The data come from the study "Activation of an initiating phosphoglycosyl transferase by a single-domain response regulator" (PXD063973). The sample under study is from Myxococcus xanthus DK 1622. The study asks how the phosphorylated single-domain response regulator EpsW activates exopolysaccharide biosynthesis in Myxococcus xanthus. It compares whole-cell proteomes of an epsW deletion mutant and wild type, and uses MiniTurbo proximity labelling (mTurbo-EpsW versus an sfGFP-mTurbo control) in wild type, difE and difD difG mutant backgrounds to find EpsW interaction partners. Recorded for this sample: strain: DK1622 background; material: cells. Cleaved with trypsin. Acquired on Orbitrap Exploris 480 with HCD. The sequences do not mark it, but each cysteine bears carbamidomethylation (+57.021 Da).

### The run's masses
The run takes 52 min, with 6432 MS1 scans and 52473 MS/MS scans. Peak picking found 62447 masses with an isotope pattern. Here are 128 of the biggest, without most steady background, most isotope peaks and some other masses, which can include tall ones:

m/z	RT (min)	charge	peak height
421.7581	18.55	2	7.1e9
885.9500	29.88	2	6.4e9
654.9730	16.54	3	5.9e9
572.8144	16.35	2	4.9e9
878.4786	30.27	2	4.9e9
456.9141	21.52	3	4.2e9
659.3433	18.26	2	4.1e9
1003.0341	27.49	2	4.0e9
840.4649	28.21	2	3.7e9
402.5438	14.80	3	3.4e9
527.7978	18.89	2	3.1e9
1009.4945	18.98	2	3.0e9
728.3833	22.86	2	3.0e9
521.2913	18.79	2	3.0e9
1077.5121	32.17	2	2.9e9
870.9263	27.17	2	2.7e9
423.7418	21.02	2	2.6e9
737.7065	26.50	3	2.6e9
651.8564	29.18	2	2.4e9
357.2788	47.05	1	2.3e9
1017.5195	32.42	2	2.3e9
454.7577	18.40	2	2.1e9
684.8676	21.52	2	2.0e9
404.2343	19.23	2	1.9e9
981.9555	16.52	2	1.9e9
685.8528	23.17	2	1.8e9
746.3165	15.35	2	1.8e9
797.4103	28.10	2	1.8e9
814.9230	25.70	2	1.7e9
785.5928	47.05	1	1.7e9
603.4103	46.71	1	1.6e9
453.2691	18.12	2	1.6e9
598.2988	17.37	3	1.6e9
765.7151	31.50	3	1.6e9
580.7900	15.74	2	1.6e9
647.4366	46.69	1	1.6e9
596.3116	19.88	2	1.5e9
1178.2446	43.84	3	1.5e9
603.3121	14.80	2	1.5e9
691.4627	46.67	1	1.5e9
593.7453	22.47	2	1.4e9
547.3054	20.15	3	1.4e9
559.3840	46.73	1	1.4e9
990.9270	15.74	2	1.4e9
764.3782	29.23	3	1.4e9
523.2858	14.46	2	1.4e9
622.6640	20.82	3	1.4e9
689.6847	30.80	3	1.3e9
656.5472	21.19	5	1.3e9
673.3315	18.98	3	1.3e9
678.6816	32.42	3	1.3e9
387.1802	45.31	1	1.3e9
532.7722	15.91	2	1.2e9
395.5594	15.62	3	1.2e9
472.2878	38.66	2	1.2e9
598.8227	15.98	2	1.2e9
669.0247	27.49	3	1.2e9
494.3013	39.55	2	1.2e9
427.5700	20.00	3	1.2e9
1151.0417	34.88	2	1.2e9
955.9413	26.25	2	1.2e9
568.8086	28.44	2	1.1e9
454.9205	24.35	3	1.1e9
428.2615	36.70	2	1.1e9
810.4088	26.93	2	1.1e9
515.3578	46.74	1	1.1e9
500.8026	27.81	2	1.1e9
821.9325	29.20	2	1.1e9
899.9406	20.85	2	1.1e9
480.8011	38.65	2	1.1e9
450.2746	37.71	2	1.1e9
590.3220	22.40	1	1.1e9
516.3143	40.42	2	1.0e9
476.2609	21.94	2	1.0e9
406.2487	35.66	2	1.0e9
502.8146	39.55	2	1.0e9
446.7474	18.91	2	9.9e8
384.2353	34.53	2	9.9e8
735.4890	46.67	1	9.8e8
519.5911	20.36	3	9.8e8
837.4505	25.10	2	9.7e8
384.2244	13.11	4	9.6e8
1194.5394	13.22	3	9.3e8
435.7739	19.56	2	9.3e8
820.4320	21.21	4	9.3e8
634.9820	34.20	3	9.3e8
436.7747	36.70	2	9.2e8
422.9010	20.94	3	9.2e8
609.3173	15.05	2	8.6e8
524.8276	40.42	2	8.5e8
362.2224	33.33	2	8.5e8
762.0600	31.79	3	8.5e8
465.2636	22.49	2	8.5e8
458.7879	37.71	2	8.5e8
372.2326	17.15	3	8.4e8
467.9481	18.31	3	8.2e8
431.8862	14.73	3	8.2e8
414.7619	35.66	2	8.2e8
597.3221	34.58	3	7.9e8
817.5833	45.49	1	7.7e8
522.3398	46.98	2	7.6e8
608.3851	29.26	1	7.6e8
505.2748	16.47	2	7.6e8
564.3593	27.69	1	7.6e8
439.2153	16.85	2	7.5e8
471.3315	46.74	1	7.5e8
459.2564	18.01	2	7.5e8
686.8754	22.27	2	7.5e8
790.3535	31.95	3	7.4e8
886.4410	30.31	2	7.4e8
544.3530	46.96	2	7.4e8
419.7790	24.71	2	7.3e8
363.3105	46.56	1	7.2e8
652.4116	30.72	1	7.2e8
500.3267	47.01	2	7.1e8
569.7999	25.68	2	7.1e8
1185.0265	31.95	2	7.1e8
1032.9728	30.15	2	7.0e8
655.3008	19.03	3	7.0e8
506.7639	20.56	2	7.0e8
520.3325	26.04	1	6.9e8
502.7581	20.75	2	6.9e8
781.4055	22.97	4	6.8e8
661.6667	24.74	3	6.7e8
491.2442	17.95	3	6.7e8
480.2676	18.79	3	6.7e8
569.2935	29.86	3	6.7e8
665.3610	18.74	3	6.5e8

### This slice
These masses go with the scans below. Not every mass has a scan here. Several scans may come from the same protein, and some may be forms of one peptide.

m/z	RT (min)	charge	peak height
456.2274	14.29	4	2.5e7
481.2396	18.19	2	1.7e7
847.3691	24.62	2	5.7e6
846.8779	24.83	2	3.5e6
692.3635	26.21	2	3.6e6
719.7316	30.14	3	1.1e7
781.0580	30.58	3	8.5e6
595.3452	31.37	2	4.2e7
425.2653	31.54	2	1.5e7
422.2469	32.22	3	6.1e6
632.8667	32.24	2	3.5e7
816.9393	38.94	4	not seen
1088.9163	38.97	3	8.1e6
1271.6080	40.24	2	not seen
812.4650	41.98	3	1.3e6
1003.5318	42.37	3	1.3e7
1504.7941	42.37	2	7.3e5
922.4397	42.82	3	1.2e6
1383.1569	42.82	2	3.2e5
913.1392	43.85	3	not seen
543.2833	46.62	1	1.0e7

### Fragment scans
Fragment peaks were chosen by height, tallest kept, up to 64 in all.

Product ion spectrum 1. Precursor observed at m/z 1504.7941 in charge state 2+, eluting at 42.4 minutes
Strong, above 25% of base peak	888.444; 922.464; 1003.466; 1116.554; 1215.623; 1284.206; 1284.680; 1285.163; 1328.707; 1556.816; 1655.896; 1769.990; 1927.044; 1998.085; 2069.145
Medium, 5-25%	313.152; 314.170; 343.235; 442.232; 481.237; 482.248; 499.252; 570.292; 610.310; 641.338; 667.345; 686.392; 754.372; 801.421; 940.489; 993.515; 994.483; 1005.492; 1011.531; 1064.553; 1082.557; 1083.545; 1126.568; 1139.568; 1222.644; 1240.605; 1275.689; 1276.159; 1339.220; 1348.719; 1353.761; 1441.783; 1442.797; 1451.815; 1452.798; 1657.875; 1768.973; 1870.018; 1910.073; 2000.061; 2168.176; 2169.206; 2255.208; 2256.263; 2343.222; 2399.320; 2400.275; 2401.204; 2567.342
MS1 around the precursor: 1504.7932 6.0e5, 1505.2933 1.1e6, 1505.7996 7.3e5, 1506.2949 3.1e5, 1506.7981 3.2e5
Ions assigned:
| m/z | ion |
|---|---|
| 343.235 | y3+ +PVK |
| 686.392 | y6+ +TNQ |
| 801.421 | y7+ +D |
| 888.444 | y8+ +S |
| 1003.466 | y9+ +D |
| 1116.554 | y10+ +L |
| 1215.623 | y11+ +V |
| 1328.707 | y12+ +I |
| 1441.783 | y13+ +L |
| 1556.816 | y14+ +D |
| 1655.896 | y15+ +V |
| 1768.973 | y16+ +L |
| 1870.018 | y17+ +T |
| 1927.044 | y18+ +G |
| 1998.085 | y19+ +A |
| 2069.145 | y20+ +A |
| 2168.176 | y21+ +V |
| 2255.208 | y22+ +S |
| 2567.342 | y26+ |
| 1284.206 | y26++ |
| 314.170 | b3+ +DVV |
| 442.232 | b4+ +Q |
| 610.310 | b6+ +PA |
| 667.345 | b7+ +G |
| 754.372 | b8+ +S |
| 940.489 | b10+ +SV |
| 1011.531 | b11+ +A |
| 1082.557 | b12+ +A |
| 1139.568 | b13+ +G |
| 1240.605 | b14+ +T |
| 1452.798 | b16+ +LV |
| 1275.689 | y26-NH3++ |
| 1339.220 | y27-H2O++ |
| 922.464 | b10-H2O+ |
| 993.515 | b11-H2O+ |
| 994.483 | b11-NH3+ |
| 1064.553 | b12-H2O+ |
| 313.152 | int PAGS |
| 499.252 | int PAGSSV |
| 1442.797 | y13+ isotope |
| 1769.990 | y16+ isotope |
Likeliest peptide: DVVQPAGSSVAAGTLVDLIVLDSDTNQPVK - 0.99
From: Lipoprotein (MXAN_6884, Q1CX74)

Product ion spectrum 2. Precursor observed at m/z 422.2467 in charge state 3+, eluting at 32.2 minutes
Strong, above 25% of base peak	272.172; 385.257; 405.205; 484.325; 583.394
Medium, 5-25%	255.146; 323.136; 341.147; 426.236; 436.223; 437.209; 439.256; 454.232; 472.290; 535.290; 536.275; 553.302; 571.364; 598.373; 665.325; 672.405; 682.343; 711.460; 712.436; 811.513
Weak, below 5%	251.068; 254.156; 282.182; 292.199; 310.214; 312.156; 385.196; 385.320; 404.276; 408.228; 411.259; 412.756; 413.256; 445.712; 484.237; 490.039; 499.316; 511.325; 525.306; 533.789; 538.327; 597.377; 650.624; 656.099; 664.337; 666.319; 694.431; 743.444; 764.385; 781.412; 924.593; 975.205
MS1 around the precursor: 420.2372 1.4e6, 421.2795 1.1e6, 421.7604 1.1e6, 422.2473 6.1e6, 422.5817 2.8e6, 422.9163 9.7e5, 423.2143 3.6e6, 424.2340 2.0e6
Ions assigned:
| m/z | ion |
|---|---|
| 272.172 | y2+ +PR |
| 385.257 | y3+ +L |
| 484.325 | y4+ +V |
| 583.394 | y5+ +V |
| 292.199 | y5++ |
| 712.436 | y6+ +E |
| 811.513 | y7+ +V |
| 924.593 | y8+ +L |
| 511.325 | y9++ +P |
| 341.147 | b3+ +ENP |
| 454.232 | b4+ +L |
| 553.302 | b5+ +V |
| 682.343 | b6+ +E |
| 781.412 | b7+ +V |
| 255.146 | y2-NH3+ |
| 694.431 | y6-H2O+ |
| 323.136 | b3-H2O+ |
| 436.223 | b4-H2O+ |
| 437.209 | b4-NH3+ |
| 535.290 | b5-H2O+ |
| 536.275 | b5-NH3+ |
| 664.337 | b6-H2O+ |
| 764.385 | b7-NH3+ |
| 426.236 | a4+ |
| 525.306 | a5+ |
| 310.214 | int PLV |
| 439.256 | int PLVE |
| 538.327 | int PLVEV |
Likeliest peptide: ENPLVEVVLPR - 0.99
From: Lipoprotein (MXAN_6884, Q1CX74)

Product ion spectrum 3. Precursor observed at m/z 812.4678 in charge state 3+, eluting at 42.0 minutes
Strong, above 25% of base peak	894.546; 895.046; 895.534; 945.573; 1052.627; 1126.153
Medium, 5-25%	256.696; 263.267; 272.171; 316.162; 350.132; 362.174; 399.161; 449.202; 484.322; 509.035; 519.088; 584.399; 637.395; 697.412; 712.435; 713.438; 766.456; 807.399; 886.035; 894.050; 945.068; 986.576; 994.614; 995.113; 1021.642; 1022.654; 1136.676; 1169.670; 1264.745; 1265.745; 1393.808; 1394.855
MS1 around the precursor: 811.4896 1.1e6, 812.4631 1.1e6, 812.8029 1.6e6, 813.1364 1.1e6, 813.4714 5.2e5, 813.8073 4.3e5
Against scan 2, this peptide measures about 1170.66 Da heavier. Recurring here: scan 2's y2+, y4+ and y6+.
Ions assigned:
| m/z | ion |
|---|---|
| 272.171 | y2+ +PR |
| 484.322 | y4+ +VL |
| 712.435 | y6+ +EV |
| 1021.642 | y9+ +PLV |
| 1264.745 | y11+ +EN |
| 894.050 | y16++ |
| 449.202 | b4+ |
| 316.162 | b3-H2O+ |
Likeliest peptide: VSFDVTPALLKENPLVEVVLPR - 0.90
From: Lipoprotein (MXAN_6884, Q1CX74)

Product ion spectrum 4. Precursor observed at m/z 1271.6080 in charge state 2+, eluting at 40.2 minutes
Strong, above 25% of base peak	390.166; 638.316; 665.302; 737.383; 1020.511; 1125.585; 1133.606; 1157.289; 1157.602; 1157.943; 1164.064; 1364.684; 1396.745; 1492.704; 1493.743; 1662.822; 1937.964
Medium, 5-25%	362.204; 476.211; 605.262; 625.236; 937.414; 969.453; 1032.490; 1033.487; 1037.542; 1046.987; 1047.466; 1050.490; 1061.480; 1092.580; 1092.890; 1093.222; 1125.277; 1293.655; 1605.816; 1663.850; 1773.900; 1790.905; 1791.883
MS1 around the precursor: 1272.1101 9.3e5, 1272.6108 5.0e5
Ions assigned:
| m/z | ion |
|---|---|
| 362.204 | y4+ |
| 638.316 | y6+ +FE |
| 737.383 | y7+ +V |
| 1020.511 | y9+ +PW |
| 1133.606 | y10+ +L |
| 1293.655 | y11+ +C |
| 1364.684 | y12+ +A |
| 1492.704 | y14+ +GA |
| 1605.816 | y15+ +L |
| 1662.822 | y16+ +G |
| 1790.905 | y17+ +Q |
| 1937.964 | y18+ +F |
| 1164.064 | y21++ +PYE |
| 476.211 | b4+ |
| 605.262 | b5+ +E |
| 937.414 | b8+ +FQG |
| 1050.490 | b9+ +L |
| 1032.490 | b9-H2O+ |
| 390.166 | int PYE |
| 1033.487 | b9-H2O+ isotope |
Likeliest peptide: TNPYEFQGLGAACLPWVFESAGK - 0.99
From: Phospho-2-dehydro-3-deoxyheptonate aldolase (MXAN_3219, Q1D7F5)

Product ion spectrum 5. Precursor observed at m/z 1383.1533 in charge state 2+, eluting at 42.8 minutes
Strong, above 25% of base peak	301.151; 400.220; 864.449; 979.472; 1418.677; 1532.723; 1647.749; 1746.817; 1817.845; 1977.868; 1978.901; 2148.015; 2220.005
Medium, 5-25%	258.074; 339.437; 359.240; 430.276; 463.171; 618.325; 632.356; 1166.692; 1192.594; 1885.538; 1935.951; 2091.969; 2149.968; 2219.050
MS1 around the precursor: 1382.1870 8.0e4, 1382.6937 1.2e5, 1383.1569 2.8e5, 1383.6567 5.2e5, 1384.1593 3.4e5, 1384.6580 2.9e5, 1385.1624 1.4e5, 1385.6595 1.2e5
Ions assigned:
| m/z | ion |
|---|---|
| 359.240 | y3+ +LAR |
| 430.276 | y4+ +A |
| 632.356 | y6+ +MA |
| 864.449 | y8+ +TM |
| 979.472 | y9+ +D |
| 1192.594 | y11+ +NV |
| 1418.677 | y13+ +PE |
| 1532.723 | y14+ +N |
| 1647.749 | y15+ +D |
| 1746.817 | y16+ +V |
| 1817.845 | y17+ +A |
| 1977.868 | y18+ +C |
| 301.151 | b3+ +SVN |
| 400.220 | b4+ +V |
| 618.325 | b6+ +FA |
Likeliest peptide: SVNVFAGLCAVDNPENVDTMMAALAR - 0.99
From: Phospho-2-dehydro-3-deoxyheptonate aldolase (MXAN_3219, Q1D7F5)

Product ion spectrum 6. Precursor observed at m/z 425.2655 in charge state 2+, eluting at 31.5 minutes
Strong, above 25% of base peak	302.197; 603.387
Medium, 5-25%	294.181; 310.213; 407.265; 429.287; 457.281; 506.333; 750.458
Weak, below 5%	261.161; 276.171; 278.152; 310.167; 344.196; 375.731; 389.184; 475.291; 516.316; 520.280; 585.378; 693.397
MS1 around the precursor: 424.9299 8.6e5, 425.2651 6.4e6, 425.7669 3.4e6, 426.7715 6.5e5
Ions assigned:
| m/z | ion |
|---|---|
| 294.181 | y2+ +FK |
| 407.265 | y3+ +L |
| 506.333 | y4+ +V |
| 603.387 | y5+ +P |
| 302.197 | y5++ |
| 750.458 | y6+ +F |
| 375.731 | y6++ |
| 344.196 | b3+ +VFP |
| 276.171 | y2-H2O+ |
| 261.161 | int LF |
| 310.213 | int PVL |
| 457.281 | int FPVL |
Likeliest peptide: VFPVLFK - 0.99
From: Phospho-2-dehydro-3-deoxyheptonate aldolase (MXAN_3219, Q1D7F5)

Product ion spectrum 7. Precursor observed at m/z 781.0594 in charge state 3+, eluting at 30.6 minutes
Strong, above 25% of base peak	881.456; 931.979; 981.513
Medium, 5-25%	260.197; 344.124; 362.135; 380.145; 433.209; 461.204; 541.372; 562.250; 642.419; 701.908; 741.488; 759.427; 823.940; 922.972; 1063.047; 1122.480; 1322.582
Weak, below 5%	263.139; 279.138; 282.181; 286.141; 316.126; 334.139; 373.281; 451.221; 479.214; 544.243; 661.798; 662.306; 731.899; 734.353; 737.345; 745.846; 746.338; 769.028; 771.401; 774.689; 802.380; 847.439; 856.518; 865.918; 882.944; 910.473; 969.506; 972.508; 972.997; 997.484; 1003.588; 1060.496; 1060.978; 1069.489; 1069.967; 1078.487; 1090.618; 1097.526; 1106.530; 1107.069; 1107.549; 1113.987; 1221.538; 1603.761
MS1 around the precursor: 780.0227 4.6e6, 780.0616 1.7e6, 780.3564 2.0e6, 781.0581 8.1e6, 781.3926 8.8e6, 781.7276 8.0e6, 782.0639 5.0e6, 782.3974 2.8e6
Ions assigned:
| m/z | ion |
|---|---|
| 260.197 | y2+ +LK |
| 373.281 | y3+ +L |
| 541.372 | y5+ +PA |
| 642.419 | y6+ +T |
| 741.488 | y7+ +V |
| 856.518 | y8+ +D |
| 1003.588 | y9+ +F |
| 1090.618 | y10+ +S |
| 701.908 | y13++ +GRV |
| 759.427 | y14++ +D |
| 823.940 | y15++ +E |
| 881.456 | y16++ +D |
| 931.979 | y17++ +T |
| 981.513 | y18++ +V |
| 1063.047 | y19++ +Y |
| 380.145 | b3+ +ESY |
| 479.214 | b4+ +V |
| 922.972 | y17-H2O++ |
| 972.508 | y18-H2O++ |
| 972.997 | y18-NH3++ |
| 362.135 | b3-H2O+ |
| 461.204 | b4-H2O+ |
| 562.250 | b5-H2O+ |
| 451.221 | a4+ |
| 263.139 | int YV |
| 282.181 | int PAL |
Likeliest peptide: ESYVTDEDGRVSFDVTPALLK - 0.99
From: Lipoprotein (MXAN_6884, Q1CX74)

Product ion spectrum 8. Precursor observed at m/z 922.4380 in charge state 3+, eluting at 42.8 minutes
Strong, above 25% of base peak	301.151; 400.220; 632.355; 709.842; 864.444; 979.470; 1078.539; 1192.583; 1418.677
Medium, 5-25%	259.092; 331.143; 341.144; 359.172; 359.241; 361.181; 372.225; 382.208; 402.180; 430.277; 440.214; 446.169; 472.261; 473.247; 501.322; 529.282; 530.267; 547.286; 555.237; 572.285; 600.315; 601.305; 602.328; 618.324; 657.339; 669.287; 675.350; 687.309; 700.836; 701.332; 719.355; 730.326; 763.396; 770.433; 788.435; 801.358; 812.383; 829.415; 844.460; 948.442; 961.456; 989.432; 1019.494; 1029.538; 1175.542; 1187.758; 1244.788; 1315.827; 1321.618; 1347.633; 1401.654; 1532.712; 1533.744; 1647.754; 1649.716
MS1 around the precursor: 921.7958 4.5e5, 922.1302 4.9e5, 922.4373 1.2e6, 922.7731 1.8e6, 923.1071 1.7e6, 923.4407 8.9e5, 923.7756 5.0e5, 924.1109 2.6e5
Same neutral mass as scan 5, in a different charge state and at about the same time. Shared peaks include that scan's y4+, y6+, y8+, y9+, y11+, y13+, y14+ and y15+.
Ions assigned:
| m/z | ion |
|---|---|
| 359.241 | y3+ +LAR |
| 430.277 | y4+ +A |
| 501.322 | y5+ +A |
| 632.355 | y6+ +M |
| 763.396 | y7+ +M |
| 382.208 | y7++ |
| 864.444 | y8+ +T |
| 979.470 | y9+ +D |
| 1078.539 | y10+ +V |
| 1192.583 | y11+ +N |
| 1321.618 | y12+ +E |
| 1418.677 | y13+ +P |
| 709.842 | y13++ |
| 1532.712 | y14+ +N |
| 1647.754 | y15+ +D |
| 989.432 | y18++ +CAV |
| 301.151 | b3+ +SVN |
| 400.220 | b4+ +V |
| 547.286 | b5+ +F |
| 618.324 | b6+ +A |
| 675.350 | b7+ +G |
| 788.435 | b8+ +L |
| 1019.494 | b10+ +CA |
| 1347.633 | b13+ +VDN |
| 961.456 | y9-H2O+ |
| 1175.542 | y11-NH3+ |
| 1401.654 | y13-NH3+ |
| 700.836 | y13-H2O++ |
| 701.332 | y13-NH3++ |
| 529.282 | b5-H2O+ |
| 530.267 | b5-NH3+ |
| 600.315 | b6-H2O+ |
| 601.305 | b6-NH3+ |
| 657.339 | b7-H2O+ |
| 372.225 | a4+ |
| 331.143 | int GLC |
| 341.144 | int NPE |
| 402.180 | int AGLC |
| 440.214 | int PENV |
| 446.169 | int CAVD |
| 555.237 | int PENVD |
Likeliest peptide: SVNVFAGLCAVDNPENVDTMMAALAR - 0.99
From: Phospho-2-dehydro-3-deoxyheptonate aldolase (MXAN_3219, Q1D7F5)

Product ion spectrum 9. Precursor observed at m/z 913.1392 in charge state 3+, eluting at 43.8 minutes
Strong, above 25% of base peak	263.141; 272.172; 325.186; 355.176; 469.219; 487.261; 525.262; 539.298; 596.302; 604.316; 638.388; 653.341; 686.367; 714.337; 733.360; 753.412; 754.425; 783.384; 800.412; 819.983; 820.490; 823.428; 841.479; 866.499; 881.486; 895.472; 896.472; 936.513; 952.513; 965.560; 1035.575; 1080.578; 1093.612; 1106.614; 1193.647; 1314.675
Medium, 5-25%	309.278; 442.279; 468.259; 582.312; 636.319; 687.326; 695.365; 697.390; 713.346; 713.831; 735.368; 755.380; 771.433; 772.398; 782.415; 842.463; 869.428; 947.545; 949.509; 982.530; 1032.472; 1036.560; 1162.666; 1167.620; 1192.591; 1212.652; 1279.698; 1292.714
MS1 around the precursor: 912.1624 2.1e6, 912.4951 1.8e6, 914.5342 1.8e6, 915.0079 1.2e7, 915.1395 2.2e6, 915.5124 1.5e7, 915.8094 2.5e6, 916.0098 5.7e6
Ions assigned:
| m/z | ion |
|---|---|
| 525.262 | y4+ |
| 596.302 | y5+ +A |
| 695.365 | y6+ +V |
| 823.428 | y7+ +Q |
| 936.513 | y8+ +L |
| 1035.575 | y9+ +V |
| 1106.614 | y10+ +A |
| 1193.647 | y11+ +S |
| 1292.714 | y12+ +V |
| 896.472 | y17++ |
| 604.316 | b5+ |
| 733.360 | b6+ +E |
| 1032.472 | b9+ +PDS |
Likeliest peptide: MIVM[+15.9949]LEPDSPESVVSAVLQVASQYK via the M+1 peak - 0.75; or M[+15.9949]IVMLEPDSPESVVSAVLQVASQYK via the M+1 peak - 0.10
These differ only in where the modification sits.
From: Phospho-2-dehydro-3-deoxyheptonate aldolase (MXAN_3219, Q1D7F5)

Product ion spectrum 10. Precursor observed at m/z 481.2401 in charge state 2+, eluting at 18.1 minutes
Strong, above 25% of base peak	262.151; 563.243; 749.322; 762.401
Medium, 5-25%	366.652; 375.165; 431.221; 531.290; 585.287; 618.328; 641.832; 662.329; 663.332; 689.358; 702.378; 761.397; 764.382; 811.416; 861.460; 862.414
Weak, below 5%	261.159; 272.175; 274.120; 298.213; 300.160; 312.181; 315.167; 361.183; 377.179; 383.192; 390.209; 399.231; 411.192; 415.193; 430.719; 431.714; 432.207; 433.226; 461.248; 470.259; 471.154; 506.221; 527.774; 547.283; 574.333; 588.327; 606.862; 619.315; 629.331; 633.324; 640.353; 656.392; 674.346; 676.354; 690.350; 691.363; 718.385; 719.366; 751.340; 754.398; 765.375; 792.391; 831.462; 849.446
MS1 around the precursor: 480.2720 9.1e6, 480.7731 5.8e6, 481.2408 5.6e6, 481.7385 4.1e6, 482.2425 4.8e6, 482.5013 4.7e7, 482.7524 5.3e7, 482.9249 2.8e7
Ions assigned:
| m/z | ion |
|---|---|
| 262.151 | y2+ +SR |
| 377.179 | y3+ +D |
| 506.221 | y4+ +E |
| 563.243 | y5+ +G |
| 749.322 | y6+ +W |
| 375.165 | y6++ |
| 862.414 | y7+ +I |
| 366.652 | y6-NH3++ |
Likeliest peptide: VIWGEDSR - 0.70; or VLWGEDSR - 0.30
These differ only by I and L, which have the same mass.
From: Lipoprotein (MXAN_6884, Q1CX74)
Probable second peptide in the scan: VVVMVAGER (2+, m/z 480.27): b3+ 298.213, y3+ 361.183, y5+ 531.290, y6+ 662.329, y7+ 761.397

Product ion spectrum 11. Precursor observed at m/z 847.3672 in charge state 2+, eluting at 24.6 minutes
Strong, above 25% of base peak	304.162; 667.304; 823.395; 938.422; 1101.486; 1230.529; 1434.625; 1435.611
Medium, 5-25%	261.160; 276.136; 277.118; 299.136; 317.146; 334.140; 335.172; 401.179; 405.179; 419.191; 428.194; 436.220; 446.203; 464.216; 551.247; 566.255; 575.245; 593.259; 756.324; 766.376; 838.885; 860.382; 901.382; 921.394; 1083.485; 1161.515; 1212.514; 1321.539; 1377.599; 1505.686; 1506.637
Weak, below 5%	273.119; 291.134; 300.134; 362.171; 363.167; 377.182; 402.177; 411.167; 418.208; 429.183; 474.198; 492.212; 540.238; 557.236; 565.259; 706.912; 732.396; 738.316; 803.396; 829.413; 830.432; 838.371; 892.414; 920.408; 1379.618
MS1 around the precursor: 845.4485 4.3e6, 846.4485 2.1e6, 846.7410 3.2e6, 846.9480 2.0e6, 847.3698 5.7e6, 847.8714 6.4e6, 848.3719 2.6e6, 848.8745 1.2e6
Ions assigned:
| m/z | ion |
|---|---|
| 304.162 | y2+ +ER |
| 419.191 | y3+ +D |
| 566.255 | y4+ +F |
| 667.304 | y5+ +T |
| 766.376 | y6+ +V |
| 823.395 | y7+ +G |
| 938.422 | y8+ +N[+0.9840] |
| 1101.486 | y9+ +Y |
| 551.247 | y9++ |
| 1230.529 | y10+ +E |
| 1377.599 | y11+ +F |
| 1434.625 | y12+ +G |
| 317.146 | b4+ |
| 464.216 | b5+ +F |
| 593.259 | b6+ +E |
| 756.324 | b7+ +Y |
| 401.179 | y3-H2O+ |
| 920.408 | y8-H2O+ |
| 921.394 | y8-NH3+ |
| 1083.485 | y9-H2O+ |
| 1212.514 | y10-H2O+ |
| 299.136 | b4-H2O+ |
| 446.203 | b5-H2O+ |
| 575.245 | b6-H2O+ |
| 738.316 | b7-H2O+ |
| 436.220 | a5+ |
| 565.259 | a6+ |
| 838.371 | prec-H2O++ |
| 276.136 | int AGF |
| 277.118 | int FE |
| 334.140 | int GFE |
| 363.167 | int SAGF |
| 405.179 | int AGFE |
Likeliest peptide: TSAGFEYN[+0.9840]GVTFDER - 0.99
From: Phospho-2-dehydro-3-deoxyheptonate aldolase (MXAN_3219, Q1D7F5)

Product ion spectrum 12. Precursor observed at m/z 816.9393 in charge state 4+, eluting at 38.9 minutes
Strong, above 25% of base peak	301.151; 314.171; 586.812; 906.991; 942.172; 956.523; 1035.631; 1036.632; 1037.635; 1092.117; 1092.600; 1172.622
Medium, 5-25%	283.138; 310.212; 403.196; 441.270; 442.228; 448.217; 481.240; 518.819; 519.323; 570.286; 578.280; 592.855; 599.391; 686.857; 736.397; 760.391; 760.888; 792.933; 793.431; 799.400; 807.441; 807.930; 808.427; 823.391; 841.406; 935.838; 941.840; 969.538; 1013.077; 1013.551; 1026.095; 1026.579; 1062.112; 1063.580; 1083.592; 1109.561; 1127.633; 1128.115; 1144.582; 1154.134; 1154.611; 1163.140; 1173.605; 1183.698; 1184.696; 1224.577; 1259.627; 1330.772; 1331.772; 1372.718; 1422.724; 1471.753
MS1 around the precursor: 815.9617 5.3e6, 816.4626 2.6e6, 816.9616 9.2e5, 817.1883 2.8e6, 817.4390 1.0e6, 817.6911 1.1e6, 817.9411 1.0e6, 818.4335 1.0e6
Compared with scan 1, the neutral mass is about 256.15 Da heavier. Recurring here: scan 1's b3+ and b4+. Moved by the same mass: scan 1's y3+ to 599.391 (y6+ here), y8+ to 1144.582 (y11+ here), y9+ to 1259.627 (y12+ here), y10+ to 1372.718 (y13+ here), y11+ to 1471.753 (y14+ here).
Ions assigned:
| m/z | ion |
|---|---|
| 599.391 | y6+ |
| 1144.582 | y11+ |
| 1259.627 | y12+ +D |
| 1372.718 | y13+ +L |
| 686.857 | y13++ |
| 1471.753 | y14+ +V |
| 736.397 | y14++ |
| 792.933 | y15++ +I |
| 906.991 | y17++ +DL |
| 956.523 | y18++ +V |
| 1013.077 | y19++ +L |
| 1063.580 | y20++ +T |
| 1092.117 | y21++ +G |
| 1127.633 | y22++ +A |
| 1163.140 | y23++ +A |
| 941.840 | y29+++ |
| 314.171 | b3+ +DVV |
| 442.228 | b4+ +Q |
| 841.406 | b9+ |
| 1083.592 | y21-NH3++ |
| 1154.134 | y23-H2O++ |
| 1154.611 | y23-NH3++ |
| 823.391 | b9-H2O+ |
| 301.151 | int AAGT |
| 441.270 | int LVDL |
| 793.431 | y15++ isotope |
| 942.172 | y29+++ isotope |
Likeliest peptide: DVVQPAGSSVAAGTLVDLIVLDSDTNQPVKGAK - 0.99
From: Lipoprotein (MXAN_6884, Q1CX74)

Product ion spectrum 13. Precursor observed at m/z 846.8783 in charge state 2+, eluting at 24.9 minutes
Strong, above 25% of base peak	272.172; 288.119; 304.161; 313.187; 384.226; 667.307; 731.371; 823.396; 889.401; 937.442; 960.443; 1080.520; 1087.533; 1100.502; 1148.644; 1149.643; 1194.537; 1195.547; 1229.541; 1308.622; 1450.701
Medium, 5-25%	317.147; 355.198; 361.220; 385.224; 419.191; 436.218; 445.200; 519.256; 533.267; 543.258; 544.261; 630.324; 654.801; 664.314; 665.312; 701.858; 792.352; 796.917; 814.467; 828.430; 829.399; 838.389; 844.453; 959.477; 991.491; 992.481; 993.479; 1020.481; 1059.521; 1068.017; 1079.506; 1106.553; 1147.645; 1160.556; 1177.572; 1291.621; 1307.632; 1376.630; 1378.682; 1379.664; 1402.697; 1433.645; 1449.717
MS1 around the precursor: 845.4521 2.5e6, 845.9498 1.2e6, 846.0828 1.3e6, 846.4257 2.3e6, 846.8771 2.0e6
Compared with scan 11, this peptide measures about 0.98 Da lighter. Shared peaks include that scan's b4+, y2+, y3+, y5+ and y7+. Shifted by that mass: that scan's y8+ to 937.442, y9+ to 1100.502, y10+ to 1229.541, y11+ to 1376.630, y12+ to 1433.645.
Ions assigned:
| m/z | ion |
|---|---|
| 304.161 | y2+ +ER |
| 419.191 | y3+ +D |
| 667.307 | y5+ +TF |
| 823.396 | y7+ +GV |
| 937.442 | y8+ +N |
| 1100.502 | y9+ +Y |
| 1229.541 | y10+ +E |
| 1376.630 | y11+ +F |
| 1433.645 | y12+ +G |
| 317.147 | b4+ |
Likeliest peptide: TSAGFEYNGVTFDER - 0.99
From: Phospho-2-dehydro-3-deoxyheptonate aldolase (MXAN_3219, Q1D7F5)
Probable second peptide in the scan: LTSSASSMWTANAATVAPSADTADGR (3+, m/z 847.06): y5+ 519.256, y8+ 792.352, y9+ 889.401, y10+ 960.443, y12+ 1160.556

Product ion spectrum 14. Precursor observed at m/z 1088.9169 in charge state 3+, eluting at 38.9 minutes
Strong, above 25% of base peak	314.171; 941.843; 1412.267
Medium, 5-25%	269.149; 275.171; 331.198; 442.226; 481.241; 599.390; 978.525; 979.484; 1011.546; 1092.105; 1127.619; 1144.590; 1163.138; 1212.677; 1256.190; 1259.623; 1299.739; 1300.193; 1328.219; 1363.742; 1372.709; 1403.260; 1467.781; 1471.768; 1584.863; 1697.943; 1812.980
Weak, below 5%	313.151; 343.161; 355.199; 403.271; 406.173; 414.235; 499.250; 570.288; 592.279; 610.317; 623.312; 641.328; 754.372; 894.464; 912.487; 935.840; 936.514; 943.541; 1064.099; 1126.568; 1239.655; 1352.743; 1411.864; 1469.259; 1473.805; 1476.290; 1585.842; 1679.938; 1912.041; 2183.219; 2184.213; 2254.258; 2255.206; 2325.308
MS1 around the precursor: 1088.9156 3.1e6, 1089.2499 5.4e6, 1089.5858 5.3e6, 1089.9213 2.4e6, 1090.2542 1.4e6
The same neutral mass as scan 12, at another charge and at about the same time. Recurring here: scan 12's y6+, y11+, y12+, y13+, y14+, y21++, y22++ and y23++.
Ions assigned:
| m/z | ion |
|---|---|
| 275.171 | y3+ +GAK |
| 403.271 | y4+ +K |
| 599.390 | y6+ +PV |
| 1144.590 | y11+ |
| 1259.623 | y12+ +D |
| 1372.709 | y13+ +L |
| 1471.768 | y14+ +V |
| 1584.863 | y15+ +I |
| 1697.943 | y16+ +L |
| 1812.980 | y17+ +D |
| 1912.041 | y18+ +V |
| 2183.219 | y21+ +GTL |
| 1092.105 | y21++ |
| 2254.258 | y22+ +A |
| 1127.619 | y22++ |
| 2325.308 | y23+ +A |
| 1163.138 | y23++ |
| 1212.677 | y24++ +V |
| 1256.190 | y25++ +S |
| 1328.219 | y27++ +GS |
| 1363.742 | y28++ +A |
| 1412.267 | y29++ +P |
| 1476.290 | y30++ +Q |
| 314.171 | b3+ +DVV |
| 442.226 | b4+ +Q |
| 610.317 | b6+ +PA |
| 754.372 | b8+ +GS |
| 1126.568 | y11-H2O+ |
| 1679.938 | y16-H2O+ |
| 1403.260 | y29-H2O++ |
| 1467.781 | y30-NH3++ |
| 414.235 | a4+ |
| 313.151 | int PAGS |
| 499.250 | int PAGSSV |
| 2184.213 | y21+ isotope |
Likeliest peptide: DVVQPAGSSVAAGTLVDLIVLDSDTNQPVKGAK - 0.99
From: Lipoprotein (MXAN_6884, Q1CX74)

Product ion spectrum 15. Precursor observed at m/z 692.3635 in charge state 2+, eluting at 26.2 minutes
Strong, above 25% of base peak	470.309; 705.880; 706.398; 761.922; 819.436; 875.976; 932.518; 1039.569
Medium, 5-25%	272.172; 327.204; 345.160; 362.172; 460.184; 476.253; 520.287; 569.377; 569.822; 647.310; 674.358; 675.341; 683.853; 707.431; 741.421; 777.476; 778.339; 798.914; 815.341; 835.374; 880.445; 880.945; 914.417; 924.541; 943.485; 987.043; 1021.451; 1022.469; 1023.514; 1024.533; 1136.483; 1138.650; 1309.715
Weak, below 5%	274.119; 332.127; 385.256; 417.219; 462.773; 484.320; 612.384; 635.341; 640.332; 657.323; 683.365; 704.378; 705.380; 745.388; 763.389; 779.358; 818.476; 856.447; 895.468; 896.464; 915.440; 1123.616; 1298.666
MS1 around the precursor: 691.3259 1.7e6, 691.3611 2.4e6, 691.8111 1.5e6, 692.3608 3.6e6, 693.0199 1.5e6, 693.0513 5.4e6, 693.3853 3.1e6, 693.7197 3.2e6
Ions assigned:
| m/z | ion |
|---|---|
| 470.309 | y4+ |
| 569.377 | y5+ +V |
| 777.476 | y7+ +AH |
| 924.541 | y8+ +F |
| 462.773 | y8++ |
| 1039.569 | y9+ +D |
| 520.287 | y9++ |
| 1138.650 | y10+ +V |
| 569.822 | y10++ |
| 635.341 | y11++ +M |
| 345.160 | b3+ +NMV |
| 460.184 | b4+ +D |
| 815.341 | b7+ +FAH |
| 914.417 | b8+ +V |
| 683.365 | prec-H2O++ |
| 683.853 | prec-NH3++ |
| 362.172 | int VDF |
Likeliest peptide: NMVDFAHVPVVR - 0.99
From: Phospho-2-dehydro-3-deoxyheptonate aldolase (MXAN_3219, Q1D7F5)
Probable second peptide in the scan: NVLLDGRPVAVSDEQVLPR (3+, m/z 693.05): y2+ 272.172, b3+ 327.204, y3+ 385.256, y4+ 484.320, y5+ 612.384, y6+ 741.421, y7+ 856.447, y8+ 943.485, y12+ 1309.715

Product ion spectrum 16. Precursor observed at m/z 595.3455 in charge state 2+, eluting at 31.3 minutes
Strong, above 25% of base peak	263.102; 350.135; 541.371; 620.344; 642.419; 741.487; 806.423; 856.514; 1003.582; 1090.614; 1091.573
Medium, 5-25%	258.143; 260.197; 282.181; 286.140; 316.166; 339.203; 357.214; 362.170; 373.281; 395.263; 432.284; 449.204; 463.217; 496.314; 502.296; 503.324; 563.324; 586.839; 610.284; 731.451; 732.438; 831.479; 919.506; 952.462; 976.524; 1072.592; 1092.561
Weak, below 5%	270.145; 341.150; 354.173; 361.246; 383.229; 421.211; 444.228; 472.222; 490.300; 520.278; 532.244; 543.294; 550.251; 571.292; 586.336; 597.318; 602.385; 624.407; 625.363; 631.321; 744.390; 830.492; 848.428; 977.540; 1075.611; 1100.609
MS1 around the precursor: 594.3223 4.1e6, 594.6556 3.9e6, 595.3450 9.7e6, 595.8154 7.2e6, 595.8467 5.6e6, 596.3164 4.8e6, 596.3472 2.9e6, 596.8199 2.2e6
Relative to scan 7, the neutral mass is about 1151.48 Da lighter. Recurring here: that scan's y2+, y3+, y5+, y6+, y7+, y8+, y9+ and y10+.
Ions assigned:
| m/z | ion |
|---|---|
| 260.197 | y2+ +LK |
| 373.281 | y3+ +L |
| 541.371 | y5+ +PA |
| 642.419 | y6+ +T |
| 741.487 | y7+ +V |
| 856.514 | y8+ +D |
| 1003.582 | y9+ +F |
| 502.296 | y9++ |
| 1090.614 | y10+ +S |
| 449.204 | b4+ |
| 624.407 | y6-H2O+ |
| 316.166 | b3-H2O+ |
| 421.211 | a4+ |
| 586.336 | prec-H2O++ |
| 263.102 | int FD |
| 282.181 | int PAL |
| 350.135 | int SFD |
| 362.170 | int FDV |
| 383.229 | int TPAL |
| 395.263 | int PALL |
| 463.217 | int FDVT |
| 586.839 | prec-H2O++ isotope |
Likeliest peptide: VSFDVTPALLK - 0.99
From: Lipoprotein (MXAN_6884, Q1CX74)
Probable second peptide in the scan: TPAPDQPPFVEVGSIVK (3+, m/z 594.32): b3+ 270.145, y6+ 602.385, b6+ 610.284, y8+ 830.492

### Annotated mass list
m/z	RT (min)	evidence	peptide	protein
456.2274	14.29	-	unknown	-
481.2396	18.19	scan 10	VIWGEDSR (I or L uncertain)	Lipoprotein (Q1CX74)
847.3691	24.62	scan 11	TSAGFEYN[+0.9840]GVTFDER	Phospho-2-dehydro-3-deoxyheptonate aldolase (Q1D7F5)
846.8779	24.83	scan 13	TSAGFEYNGVTFDER	Phospho-2-dehydro-3-deoxyheptonate aldolase (Q1D7F5)
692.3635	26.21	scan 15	NMVDFAHVPVVR	Phospho-2-dehydro-3-deoxyheptonate aldolase (Q1D7F5)
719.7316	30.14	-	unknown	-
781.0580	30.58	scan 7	ESYVTDEDGRVSFDVTPALLK	Lipoprotein (Q1CX74)
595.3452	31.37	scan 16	VSFDVTPALLK	Lipoprotein (Q1CX74)
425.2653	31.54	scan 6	VFPVLFK	Phospho-2-dehydro-3-deoxyheptonate aldolase (Q1D7F5)
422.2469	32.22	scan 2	ENPLVEVVLPR	Lipoprotein (Q1CX74)
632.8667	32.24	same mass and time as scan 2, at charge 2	ENPLVEVVLPR	Lipoprotein (Q1CX74)
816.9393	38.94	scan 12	DVVQPAGSSVAAGTLVDLIVLDSDTNQPVKGAK	Lipoprotein (Q1CX74)
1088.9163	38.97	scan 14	DVVQPAGSSVAAGTLVDLIVLDSDTNQPVKGAK	Lipoprotein (Q1CX74)
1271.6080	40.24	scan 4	TNPYEFQGLGAACLPWVFESAGK	Phospho-2-dehydro-3-deoxyheptonate aldolase (Q1D7F5)
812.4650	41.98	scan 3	VSFDVTPALLKENPLVEVVLPR	Lipoprotein (Q1CX74)
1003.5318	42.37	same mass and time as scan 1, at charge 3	DVVQPAGSSVAAGTLVDLIVLDSDTNQPVK	Lipoprotein (Q1CX74)
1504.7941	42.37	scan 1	DVVQPAGSSVAAGTLVDLIVLDSDTNQPVK	Lipoprotein (Q1CX74)
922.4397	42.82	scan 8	SVNVFAGLCAVDNPENVDTMMAALAR	Phospho-2-dehydro-3-deoxyheptonate aldolase (Q1D7F5)
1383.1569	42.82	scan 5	SVNVFAGLCAVDNPENVDTMMAALAR	Phospho-2-dehydro-3-deoxyheptonate aldolase (Q1D7F5)
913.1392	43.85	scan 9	MIVM[+15.9949]LEPDSPESVVSAVLQVASQYK via the M+1 peak (site uncertain)	Phospho-2-dehydro-3-deoxyheptonate aldolase (Q1D7F5)
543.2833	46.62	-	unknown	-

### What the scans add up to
- Scans 1, 2, 3, 7, 10, 12, 14 and 16: 7 peptides of Lipoprotein (MXAN_6884, Q1CX74). These scans cover residues 51-91 and 94-125 of its 178 residues.
- Scans 4, 5, 6, 8, 9, 11, 13 and 15: 6 peptides of Phospho-2-dehydro-3-deoxyheptonate aldolase (MXAN_3219, Q1D7F5). These scans cover residues 1-25, 85-125, 140-162, 217-223 and 265-276 of its 372 residues.